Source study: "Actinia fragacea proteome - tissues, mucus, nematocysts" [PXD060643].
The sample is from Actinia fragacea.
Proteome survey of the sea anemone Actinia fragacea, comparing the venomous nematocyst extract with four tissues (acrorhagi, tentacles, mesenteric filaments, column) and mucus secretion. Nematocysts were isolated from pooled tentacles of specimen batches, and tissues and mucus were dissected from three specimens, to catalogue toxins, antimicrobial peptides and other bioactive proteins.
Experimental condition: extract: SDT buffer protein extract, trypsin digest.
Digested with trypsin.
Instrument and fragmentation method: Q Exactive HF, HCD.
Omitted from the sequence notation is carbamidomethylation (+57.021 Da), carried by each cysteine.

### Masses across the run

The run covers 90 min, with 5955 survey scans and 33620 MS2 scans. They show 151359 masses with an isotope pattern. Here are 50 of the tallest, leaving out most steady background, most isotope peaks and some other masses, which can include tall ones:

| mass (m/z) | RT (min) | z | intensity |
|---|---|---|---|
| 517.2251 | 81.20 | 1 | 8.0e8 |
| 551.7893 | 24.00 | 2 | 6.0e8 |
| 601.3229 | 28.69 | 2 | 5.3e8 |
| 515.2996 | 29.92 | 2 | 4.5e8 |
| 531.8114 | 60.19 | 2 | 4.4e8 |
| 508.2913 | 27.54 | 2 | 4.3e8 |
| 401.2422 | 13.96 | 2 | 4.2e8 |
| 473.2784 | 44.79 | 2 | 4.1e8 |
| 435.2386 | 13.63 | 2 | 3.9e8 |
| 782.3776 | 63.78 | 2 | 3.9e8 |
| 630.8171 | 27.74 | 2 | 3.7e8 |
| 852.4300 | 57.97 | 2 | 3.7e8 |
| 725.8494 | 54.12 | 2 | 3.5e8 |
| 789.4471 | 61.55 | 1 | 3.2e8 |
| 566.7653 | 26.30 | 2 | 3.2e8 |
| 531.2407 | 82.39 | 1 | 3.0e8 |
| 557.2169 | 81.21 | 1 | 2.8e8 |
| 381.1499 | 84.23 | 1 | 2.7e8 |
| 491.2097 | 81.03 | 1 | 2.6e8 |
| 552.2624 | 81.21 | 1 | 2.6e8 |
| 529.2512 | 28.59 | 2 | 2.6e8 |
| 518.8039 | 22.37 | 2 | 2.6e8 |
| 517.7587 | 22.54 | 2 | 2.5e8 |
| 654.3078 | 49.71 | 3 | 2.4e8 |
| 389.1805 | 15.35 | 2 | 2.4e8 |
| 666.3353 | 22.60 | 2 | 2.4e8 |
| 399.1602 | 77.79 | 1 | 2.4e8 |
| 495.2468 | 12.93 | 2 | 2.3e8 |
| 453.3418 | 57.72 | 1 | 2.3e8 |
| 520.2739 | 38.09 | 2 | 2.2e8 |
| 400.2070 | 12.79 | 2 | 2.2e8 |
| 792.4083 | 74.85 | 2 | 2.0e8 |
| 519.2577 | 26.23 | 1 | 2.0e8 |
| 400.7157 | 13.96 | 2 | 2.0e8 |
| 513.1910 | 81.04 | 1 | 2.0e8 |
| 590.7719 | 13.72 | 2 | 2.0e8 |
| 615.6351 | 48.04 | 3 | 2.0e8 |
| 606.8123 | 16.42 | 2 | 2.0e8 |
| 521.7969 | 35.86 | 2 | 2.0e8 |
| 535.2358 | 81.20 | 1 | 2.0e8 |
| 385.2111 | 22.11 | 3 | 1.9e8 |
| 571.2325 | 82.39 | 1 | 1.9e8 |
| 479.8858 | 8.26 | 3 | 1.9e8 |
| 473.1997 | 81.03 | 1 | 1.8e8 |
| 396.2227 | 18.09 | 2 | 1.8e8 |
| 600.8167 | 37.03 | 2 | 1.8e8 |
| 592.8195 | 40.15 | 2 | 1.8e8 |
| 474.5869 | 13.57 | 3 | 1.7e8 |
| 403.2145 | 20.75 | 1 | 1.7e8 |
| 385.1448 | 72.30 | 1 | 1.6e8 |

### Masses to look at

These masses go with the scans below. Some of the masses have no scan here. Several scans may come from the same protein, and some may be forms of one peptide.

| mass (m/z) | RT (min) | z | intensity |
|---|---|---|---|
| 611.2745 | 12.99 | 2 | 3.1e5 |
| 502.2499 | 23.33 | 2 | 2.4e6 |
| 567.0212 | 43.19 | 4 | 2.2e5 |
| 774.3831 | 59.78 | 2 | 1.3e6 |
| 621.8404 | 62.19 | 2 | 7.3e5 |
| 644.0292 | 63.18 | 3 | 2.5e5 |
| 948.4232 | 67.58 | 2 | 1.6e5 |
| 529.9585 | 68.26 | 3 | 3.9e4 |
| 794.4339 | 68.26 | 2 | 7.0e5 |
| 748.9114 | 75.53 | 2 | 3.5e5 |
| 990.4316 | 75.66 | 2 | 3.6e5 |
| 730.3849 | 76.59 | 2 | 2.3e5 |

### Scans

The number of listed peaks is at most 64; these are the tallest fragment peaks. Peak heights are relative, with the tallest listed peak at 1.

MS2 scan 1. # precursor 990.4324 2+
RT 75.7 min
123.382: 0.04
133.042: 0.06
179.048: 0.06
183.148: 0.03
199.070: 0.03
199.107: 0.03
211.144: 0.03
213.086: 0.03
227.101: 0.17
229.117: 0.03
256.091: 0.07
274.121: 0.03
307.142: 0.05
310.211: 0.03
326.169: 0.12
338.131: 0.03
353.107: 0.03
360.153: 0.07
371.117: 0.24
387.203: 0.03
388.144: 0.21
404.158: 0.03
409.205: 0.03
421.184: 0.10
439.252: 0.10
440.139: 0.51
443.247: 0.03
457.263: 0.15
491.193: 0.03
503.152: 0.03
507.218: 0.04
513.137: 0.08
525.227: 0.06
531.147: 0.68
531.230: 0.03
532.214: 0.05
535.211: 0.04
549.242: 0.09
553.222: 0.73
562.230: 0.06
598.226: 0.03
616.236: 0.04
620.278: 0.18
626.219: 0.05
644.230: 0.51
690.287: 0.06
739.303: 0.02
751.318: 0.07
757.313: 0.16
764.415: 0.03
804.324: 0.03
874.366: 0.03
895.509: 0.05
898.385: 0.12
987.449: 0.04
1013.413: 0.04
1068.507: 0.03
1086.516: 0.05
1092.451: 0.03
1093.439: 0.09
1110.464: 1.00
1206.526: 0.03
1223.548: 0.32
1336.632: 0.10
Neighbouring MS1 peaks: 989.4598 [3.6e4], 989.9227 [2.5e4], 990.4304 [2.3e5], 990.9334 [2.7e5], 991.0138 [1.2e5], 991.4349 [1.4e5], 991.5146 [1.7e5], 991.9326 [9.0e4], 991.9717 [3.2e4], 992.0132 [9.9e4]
Putative peptide: TN(-17.03)GDCLLLPDFMAQNCK - 70%
Peak identities: y9 1110.464, b5 531.147, b6 644.230, y10 1223.548, b4 371.117, y5 620.278, b7 757.313, int. LPD 326.169, y7 898.385, y3 421.184, y11 1336.632, int. LLPD 439.252, y4 549.242, y9-NH3 1093.439, b5-H2O 513.137, y6 751.318, int. PDF 360.153, b3 256.091, int. PDFMAQ 690.287, immonium C(cam) 133.042, int. PDFMA 562.230, b6-H2O 626.219, y2 307.142, y4-NH3 532.214, a6 616.236, y8 1013.413, int. CL 274.121, int. CLL 387.203, y10-NH3 1206.526, y3-NH3 404.158, y4-H2O 531.230, int. PDFM 491.193, b4-H2O 353.107, b2 199.070, y9-H2O 1092.451, a5 503.152, int. PD 213.086, int. LP-CO 183.148, int. LP 211.144, b7-H2O 739.303

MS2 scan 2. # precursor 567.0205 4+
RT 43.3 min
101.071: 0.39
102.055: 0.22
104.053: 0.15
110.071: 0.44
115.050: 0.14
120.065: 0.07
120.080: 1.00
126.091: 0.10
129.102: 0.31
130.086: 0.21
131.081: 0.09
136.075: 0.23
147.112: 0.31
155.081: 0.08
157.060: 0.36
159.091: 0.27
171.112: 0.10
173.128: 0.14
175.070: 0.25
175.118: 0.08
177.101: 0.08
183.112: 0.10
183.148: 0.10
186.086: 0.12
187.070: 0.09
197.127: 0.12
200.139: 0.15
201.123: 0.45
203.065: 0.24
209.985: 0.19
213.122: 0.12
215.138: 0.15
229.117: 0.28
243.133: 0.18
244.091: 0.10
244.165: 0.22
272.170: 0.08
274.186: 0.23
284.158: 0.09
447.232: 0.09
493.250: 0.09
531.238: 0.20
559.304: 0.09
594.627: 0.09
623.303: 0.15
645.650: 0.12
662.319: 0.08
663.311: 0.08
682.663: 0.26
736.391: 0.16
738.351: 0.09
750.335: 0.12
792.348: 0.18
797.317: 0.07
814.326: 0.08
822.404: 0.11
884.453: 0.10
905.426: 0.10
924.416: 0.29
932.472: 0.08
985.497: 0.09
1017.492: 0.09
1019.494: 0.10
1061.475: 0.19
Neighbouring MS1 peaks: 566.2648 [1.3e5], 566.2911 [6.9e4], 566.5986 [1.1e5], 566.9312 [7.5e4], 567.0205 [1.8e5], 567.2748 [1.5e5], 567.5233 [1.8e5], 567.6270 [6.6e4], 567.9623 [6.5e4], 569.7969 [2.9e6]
Putative peptide: SDQGPHLEQIVHGEYQGGWK - 90%
Peak identities: immonium H 110.071, immonium Q 101.071, y1 147.112, y1-H2O 129.102, y8 924.416, immonium W 159.091, a2 175.070, b2 203.065, immonium Y 136.075, immonium E 102.055, y1-NH3 130.086, y9(2+) 531.238, y9 1061.475, y17(3+) 645.650, y14(2+) 822.404, y4 447.232, y6 738.351, b12-H2O(2+) 662.319

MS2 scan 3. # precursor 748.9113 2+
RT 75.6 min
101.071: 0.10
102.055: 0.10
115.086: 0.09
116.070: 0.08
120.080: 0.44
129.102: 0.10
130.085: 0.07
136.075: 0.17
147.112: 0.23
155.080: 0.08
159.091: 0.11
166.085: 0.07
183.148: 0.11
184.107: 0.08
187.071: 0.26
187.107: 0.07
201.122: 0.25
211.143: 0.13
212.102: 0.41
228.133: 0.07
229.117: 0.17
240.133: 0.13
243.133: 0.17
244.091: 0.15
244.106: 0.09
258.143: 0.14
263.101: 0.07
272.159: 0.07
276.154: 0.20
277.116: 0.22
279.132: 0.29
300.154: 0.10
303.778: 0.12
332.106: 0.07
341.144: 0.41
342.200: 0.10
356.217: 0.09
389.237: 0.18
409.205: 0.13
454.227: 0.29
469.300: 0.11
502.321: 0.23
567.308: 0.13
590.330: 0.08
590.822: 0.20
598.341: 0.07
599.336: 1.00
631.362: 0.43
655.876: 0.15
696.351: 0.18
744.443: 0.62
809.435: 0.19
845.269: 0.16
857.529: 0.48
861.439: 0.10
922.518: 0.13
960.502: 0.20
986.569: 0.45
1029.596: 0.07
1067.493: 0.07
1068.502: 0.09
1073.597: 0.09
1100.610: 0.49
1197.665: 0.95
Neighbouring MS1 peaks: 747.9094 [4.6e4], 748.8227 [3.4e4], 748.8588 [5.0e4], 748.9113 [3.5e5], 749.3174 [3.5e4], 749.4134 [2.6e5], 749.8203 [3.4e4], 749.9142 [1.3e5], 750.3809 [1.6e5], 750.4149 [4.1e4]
Putative peptide: ADLPNELIELLEK - 99%
Peak identities: y10(2+) 599.336, y10 1197.665, y6 744.443, y9 1100.610, y7 857.529, y8 986.569, y5 631.362, int. PN 212.102, int. PNE 341.144, int. LPNE 454.227, b2 187.071, int. DL-CO 201.122, y1 147.112, y4 502.321, y10-NH3(2+) 590.822, y2 276.154, y3 389.237, int. PNELIE 696.351, int. EL 243.133, int. DL 229.117, int. NE 244.091, y11(2+) 655.876, y2-H2O 258.143, int. PNELI 567.308, int. LP 211.143, int. LIEL 469.300, int. LP-CO 183.148, immonium E 102.055, y1-H2O 129.102, b3 300.154, int. ELI 356.217, int. PN-CO 184.107, y10-H2O(2+) 590.330, y1-NH3 130.085, a3 272.159

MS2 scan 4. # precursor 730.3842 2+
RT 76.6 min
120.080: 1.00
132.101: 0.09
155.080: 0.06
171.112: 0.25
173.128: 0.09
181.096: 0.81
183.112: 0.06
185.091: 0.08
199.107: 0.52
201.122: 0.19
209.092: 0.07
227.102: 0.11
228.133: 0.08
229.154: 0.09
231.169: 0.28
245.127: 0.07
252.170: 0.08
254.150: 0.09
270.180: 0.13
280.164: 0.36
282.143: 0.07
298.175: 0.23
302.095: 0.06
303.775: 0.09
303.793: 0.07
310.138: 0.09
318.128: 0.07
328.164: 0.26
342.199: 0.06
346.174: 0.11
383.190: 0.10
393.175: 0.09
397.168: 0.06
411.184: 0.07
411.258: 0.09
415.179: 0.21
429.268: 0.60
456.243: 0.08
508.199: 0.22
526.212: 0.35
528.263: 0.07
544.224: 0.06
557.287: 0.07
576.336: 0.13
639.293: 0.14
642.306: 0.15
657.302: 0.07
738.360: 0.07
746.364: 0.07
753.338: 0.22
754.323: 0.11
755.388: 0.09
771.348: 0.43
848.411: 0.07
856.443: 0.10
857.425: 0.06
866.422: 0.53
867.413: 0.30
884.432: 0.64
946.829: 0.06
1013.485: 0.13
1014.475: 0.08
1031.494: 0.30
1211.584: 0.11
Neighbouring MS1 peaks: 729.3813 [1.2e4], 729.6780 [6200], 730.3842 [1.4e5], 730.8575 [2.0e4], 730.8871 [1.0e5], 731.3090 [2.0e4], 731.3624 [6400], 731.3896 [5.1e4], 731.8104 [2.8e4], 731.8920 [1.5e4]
Putative peptide: EPTTDLNIFPTVL - 99%
Peak identities: immonium F 120.080, b8 884.432, y4 429.268, b8-H2O 866.422, a2 199.107, b7 771.348, int. PTV-H2O 280.164, b5-H2O 526.212, b9 1031.494, b8-NH3 867.413, y2 231.169, int. FPT-H2O 328.164, int. PTV 298.175, b7-H2O 753.338, int. PTTD 415.179, int. TV 201.122, int. PTTDLN 642.306, b6-H2O 639.293, b9-H2O 1013.485, y5 576.336, int. FPT 346.174, b2 227.102, b11-H2O 1211.584, b7-NH3 754.323, b3-H2O 310.138, int. TV-CO 173.128, y4-H2O 411.258, y1 132.101, b9-NH3 1014.475, int. LN 228.133, int. DLNI 456.243, int. FP 245.127, b4-H2O 411.184, b6 657.302, int. PTTDL 528.263, b2-H2O 209.092, int. TTD 318.128, int. TV-H2O 183.112, b5 544.224

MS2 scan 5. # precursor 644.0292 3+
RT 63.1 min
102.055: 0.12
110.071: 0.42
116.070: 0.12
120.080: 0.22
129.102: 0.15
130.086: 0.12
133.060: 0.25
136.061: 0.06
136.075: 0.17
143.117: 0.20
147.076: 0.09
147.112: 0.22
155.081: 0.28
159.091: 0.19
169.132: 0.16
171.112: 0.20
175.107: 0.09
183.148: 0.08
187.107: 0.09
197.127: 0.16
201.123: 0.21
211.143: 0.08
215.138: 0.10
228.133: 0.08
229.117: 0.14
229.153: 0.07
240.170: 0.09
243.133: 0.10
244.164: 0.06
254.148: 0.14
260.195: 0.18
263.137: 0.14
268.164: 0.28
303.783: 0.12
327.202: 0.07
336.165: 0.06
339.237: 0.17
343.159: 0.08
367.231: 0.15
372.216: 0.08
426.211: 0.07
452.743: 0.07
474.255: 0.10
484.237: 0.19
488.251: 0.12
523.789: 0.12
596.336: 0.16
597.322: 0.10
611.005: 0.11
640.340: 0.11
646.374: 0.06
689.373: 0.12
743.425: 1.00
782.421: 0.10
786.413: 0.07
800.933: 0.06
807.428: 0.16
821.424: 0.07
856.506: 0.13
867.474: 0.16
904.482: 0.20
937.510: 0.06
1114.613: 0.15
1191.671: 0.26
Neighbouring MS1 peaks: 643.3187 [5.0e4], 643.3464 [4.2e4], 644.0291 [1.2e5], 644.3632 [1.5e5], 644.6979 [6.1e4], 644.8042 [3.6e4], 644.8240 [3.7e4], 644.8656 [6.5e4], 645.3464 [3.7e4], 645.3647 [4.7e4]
Putative peptide: VPGIVSWPTHIPSGIEIK - 99%
Peak identities: y7 743.425, immonium H 110.071, int. PGI 268.164, int. PG 155.081, y11 1191.671, y1 147.112, int. GI-CO 143.117, int. GI 171.112, int. PSGIE 484.237, immonium W 159.091, y2 260.195, a4 339.237, y11(2+) 596.336, b2 197.127, y16(2+) 867.474, a2 169.132, y1-H2O 129.102, b4 367.231, b3 254.148, y8 856.506, y1-NH3 130.086, immonium E 102.055, y12(2+) 689.373, y17(3+) 611.005, int. PGIVSW 640.340, y14(2+) 782.421, int. IE 243.133, int. IE-CO 215.138, int. PSGIEI 597.322, int. VS 187.107, int. IP-CO 183.148, int. IP 211.143, y7(2+) 372.216, int. PTH 336.165, b9 937.510, y6 646.374

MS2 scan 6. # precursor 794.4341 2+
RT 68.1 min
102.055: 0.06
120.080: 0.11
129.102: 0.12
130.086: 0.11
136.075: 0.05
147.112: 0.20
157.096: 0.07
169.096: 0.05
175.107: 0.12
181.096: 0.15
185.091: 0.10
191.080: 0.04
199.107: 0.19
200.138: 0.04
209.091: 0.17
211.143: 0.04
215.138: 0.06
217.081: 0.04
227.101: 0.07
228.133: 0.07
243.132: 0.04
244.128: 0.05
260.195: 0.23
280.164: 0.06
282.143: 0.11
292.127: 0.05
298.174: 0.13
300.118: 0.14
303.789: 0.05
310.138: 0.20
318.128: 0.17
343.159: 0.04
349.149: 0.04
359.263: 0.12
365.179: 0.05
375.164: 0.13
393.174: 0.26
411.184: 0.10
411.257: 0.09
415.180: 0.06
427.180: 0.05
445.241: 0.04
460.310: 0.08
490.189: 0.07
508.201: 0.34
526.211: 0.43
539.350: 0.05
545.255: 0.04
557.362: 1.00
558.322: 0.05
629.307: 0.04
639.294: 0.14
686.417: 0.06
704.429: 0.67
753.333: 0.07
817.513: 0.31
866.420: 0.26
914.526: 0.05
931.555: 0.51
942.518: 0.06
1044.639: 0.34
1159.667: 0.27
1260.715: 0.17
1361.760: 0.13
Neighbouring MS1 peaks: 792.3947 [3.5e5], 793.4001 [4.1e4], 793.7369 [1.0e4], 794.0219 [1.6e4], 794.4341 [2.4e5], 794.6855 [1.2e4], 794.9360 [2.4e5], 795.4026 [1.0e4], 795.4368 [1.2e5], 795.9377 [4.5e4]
Relative to scan 4, this peptide measures about 128.10 Da heavier. Shared peaks include that scan's b2. Moved by the same mass: that scan's y1 to 260.195 (y2 here), y2 to 359.263 (y3 here), y4 to 557.362 (y5 here), y5 to 704.429 (y6 here).
Putative peptide: EPTTDLNIFPTVLK - 99%
Peak identities: y5 557.362, y6 704.429, y8 931.555, b5-H2O 526.211, y9 1044.639, y7 817.513, y10 1159.667, b8-H2O 866.420, y2 260.195, y1 147.112, b3-H2O 310.138, a2 199.107, int. TTD 318.128, b2-H2O 209.091, y11 1260.715, int. TTD-H2O 300.118, b6-H2O 639.294, y12 1361.760, int. PTV 298.174, y1-H2O 129.102, y3 359.263, immonium F 120.080, y1-NH3 130.086, b4-H2O 411.184, int. PTVL 411.257, y4 460.310, int. LN 228.133, b7-H2O 753.333, b2 227.101, int. PTTD 415.180, int. PTV-H2O 280.164, a1 102.055, y6-H2O 686.417, y8-NH3 914.526, y5-H2O 539.350, int. TD 217.081, int. LN-CO 200.138, int. FPTV 445.241, int. DLN 343.159

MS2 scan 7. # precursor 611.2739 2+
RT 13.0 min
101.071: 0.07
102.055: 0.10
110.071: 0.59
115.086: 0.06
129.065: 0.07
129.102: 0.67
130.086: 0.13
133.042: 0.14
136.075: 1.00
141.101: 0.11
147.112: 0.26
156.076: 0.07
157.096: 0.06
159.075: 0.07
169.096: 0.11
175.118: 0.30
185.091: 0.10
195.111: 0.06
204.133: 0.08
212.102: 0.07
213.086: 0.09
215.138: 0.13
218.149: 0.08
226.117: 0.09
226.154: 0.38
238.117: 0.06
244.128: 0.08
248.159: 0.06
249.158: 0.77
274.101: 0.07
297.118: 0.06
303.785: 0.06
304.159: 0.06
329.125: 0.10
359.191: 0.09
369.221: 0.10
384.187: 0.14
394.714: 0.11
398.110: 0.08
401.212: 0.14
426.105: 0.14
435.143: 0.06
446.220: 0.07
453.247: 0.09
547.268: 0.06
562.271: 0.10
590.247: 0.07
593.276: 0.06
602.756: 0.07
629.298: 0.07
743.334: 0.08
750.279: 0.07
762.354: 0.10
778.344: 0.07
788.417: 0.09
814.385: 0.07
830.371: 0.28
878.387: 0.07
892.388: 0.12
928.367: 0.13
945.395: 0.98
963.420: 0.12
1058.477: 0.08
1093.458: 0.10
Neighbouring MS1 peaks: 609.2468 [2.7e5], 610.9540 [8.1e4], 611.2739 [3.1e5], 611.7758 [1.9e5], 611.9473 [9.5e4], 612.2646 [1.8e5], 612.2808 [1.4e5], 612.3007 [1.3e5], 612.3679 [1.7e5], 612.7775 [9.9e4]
Putative peptide: YIDSNNNPER - 99%
Peak identities: immonium Y 136.075, y8 945.395, a2 249.158, y1 175.118, y7 830.371, y3 401.212, y3-NH3 384.187, y8-NH3 928.367, immonium E 102.055, y6 743.334, y9 1058.477, int. NP 212.102, y5 629.298, prec-NH3(2+) 602.756, y2 304.159

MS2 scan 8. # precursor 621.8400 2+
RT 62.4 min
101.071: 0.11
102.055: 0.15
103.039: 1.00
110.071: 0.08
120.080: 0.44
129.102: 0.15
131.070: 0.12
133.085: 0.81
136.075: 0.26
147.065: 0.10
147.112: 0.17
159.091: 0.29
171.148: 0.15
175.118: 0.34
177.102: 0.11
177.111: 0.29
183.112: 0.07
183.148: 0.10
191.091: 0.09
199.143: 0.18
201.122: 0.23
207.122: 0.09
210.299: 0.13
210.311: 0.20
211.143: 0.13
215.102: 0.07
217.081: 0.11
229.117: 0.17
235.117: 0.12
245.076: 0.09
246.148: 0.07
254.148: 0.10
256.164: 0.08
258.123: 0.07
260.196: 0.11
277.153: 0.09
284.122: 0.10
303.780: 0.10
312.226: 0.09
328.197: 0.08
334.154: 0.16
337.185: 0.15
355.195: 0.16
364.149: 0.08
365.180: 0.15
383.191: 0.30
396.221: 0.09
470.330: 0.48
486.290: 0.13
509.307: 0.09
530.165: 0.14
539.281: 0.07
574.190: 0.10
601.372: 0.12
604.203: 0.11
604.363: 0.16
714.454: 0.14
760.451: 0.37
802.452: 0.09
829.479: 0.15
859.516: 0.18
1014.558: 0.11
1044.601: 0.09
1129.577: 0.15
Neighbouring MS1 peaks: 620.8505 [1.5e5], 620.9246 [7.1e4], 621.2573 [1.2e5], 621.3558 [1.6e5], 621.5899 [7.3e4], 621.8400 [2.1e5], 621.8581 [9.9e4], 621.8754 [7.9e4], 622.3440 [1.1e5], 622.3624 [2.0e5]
Putative peptide: IDGQDLMPLLK - 99%
Peak identities: y4 470.330, a2 201.122, y1 147.112, b2 229.117, y1-H2O 129.102, y7 829.479, y10 1129.577, y6 714.454, y5 601.372, immonium Q 101.071, y2 260.196, y9 1014.558

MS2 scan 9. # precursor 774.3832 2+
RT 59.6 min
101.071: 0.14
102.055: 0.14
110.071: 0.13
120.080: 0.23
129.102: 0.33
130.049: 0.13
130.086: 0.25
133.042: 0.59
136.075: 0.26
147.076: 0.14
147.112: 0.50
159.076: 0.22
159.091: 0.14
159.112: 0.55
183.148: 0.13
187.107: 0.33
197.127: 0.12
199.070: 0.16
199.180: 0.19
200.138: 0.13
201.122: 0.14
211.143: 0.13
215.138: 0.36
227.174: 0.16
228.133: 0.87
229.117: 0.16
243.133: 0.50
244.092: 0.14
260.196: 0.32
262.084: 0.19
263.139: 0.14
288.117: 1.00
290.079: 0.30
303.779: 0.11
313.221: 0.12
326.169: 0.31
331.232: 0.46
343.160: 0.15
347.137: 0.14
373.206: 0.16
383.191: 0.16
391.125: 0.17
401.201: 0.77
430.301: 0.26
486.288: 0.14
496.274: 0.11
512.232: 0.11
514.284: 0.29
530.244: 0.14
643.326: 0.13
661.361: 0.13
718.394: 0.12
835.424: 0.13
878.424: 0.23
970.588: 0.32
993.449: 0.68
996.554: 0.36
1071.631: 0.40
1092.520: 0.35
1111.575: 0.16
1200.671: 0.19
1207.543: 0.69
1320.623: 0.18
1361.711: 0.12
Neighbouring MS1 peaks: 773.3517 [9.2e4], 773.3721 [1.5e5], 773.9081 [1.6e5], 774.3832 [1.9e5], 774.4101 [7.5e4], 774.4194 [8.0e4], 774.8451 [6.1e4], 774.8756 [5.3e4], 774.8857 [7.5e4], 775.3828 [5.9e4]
Putative peptide: GGLLDVDCTEDIIK - 99%
Peak identities: b3 228.133, y10 1207.543, y8 993.449, immonium C(cam) 133.042, y1 147.112, y9 1092.520, y1-H2O 129.102, y2 260.196, y1-NH3 130.086, y7 878.424, y11 1320.623, int. CTE 391.125, immonium E 102.055, a3 200.138, y6 718.394

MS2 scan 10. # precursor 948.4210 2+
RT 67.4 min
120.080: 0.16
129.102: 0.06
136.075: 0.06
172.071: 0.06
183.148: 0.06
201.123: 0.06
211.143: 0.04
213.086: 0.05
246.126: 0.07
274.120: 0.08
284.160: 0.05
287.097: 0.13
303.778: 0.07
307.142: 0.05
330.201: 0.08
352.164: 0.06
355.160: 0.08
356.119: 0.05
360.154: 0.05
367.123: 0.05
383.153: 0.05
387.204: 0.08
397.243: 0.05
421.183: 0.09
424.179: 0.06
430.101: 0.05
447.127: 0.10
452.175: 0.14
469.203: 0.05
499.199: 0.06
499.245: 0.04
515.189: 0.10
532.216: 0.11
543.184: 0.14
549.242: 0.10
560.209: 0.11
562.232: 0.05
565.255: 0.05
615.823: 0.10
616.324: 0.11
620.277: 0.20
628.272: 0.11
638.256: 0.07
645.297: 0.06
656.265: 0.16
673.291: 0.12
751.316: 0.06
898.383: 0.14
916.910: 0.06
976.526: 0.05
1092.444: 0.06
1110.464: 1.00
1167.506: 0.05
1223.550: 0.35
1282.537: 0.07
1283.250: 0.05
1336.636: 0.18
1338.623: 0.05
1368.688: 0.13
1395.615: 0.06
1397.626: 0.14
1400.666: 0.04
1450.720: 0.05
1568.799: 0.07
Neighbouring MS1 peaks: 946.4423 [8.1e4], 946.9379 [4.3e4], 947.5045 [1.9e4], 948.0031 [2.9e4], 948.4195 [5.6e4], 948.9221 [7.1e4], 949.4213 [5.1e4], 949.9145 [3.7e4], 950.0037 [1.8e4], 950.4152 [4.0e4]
Putative peptide: NGDCLLLPDFMAQNCK - 99%
Peak identities: y9 1110.464, y10 1223.550, y5 620.277, y11 1336.636, immonium F 120.080, b6-NH3 656.265, y7 898.383, b5-NH3 543.184, b3 287.097, b6 673.291, y4-NH3 532.216, b5 560.209, y4 549.242, b4 447.127, y3 421.183, int. CLL 387.204, int. CL 274.120, int. CL-CO 246.126, a6 645.297, b2 172.071, y6 751.316, int. LP-CO 183.148, y9-H2O 1092.444, y1-H2O 129.102, y2 307.142, int. PDFMA 562.232, int. PD 213.086, int. PDF 360.154, b4-NH3 430.101, int. LP 211.143

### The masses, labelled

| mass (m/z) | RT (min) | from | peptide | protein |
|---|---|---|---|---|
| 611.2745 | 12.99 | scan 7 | YIDSNNNPER | Clathrin heavy chain (A0A6P8IR16) |
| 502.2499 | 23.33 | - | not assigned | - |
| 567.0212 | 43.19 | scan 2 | SDQGPHLEQIVHGEYQGGWK | Uncharacterized protein LOC116287108 (A0A6P8HA61) |
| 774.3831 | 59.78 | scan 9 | GGLLDVDCTEDIIK | Clathrin heavy chain (A0A6P8IR16) |
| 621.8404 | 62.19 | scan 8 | IDGQDLMPLLK | Uncharacterized protein LOC116287108 (A0A6P8HA61) |
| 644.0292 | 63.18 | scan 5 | VPGIVSWPTHIPSGIEIK | Uncharacterized protein LOC116287108 (A0A6P8HA61) |
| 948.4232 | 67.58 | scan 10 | NGDCLLLPDFMAQNCK | Uncharacterized protein LOC116291117 (A0A6P8HCD2) |
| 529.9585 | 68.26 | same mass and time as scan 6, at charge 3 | EPTTDLNIFPTVLK | Uncharacterized protein LOC116287108 (A0A6P8HA61) |
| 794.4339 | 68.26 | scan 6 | EPTTDLNIFPTVLK | Uncharacterized protein LOC116287108 (A0A6P8HA61) |
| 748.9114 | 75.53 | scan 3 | ADLPNELIELLEK | Clathrin heavy chain (A0A6P8IR16) |
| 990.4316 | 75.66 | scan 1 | TN(-17.03)GDCLLLPDFMAQNCK (uncertain) | Uncharacterized protein LOC116291117 (A0A6P8HCD2), if the peptide is right |
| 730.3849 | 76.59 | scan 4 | EPTTDLNIFPTVL | Uncharacterized protein LOC116287108 (A0A6P8HA61) |

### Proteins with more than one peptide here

- Scans 2, 4, 5, 6 and 8: 5 peptides of Uncharacterized protein LOC116287108 (LOC116287108, A0A6P8HA61, Actinia tenebrosa). These scans cover residues 1017-1036, 1053-1084 and 1096-1106 of its 1256 residues.
- Scans 3, 7 and 9: 3 peptides of Clathrin heavy chain (LOC116303332, A0A6P8IR16, Actinia tenebrosa). These scans cover residues 818-831, 884-893 and 999-1011 of its 1675 residues.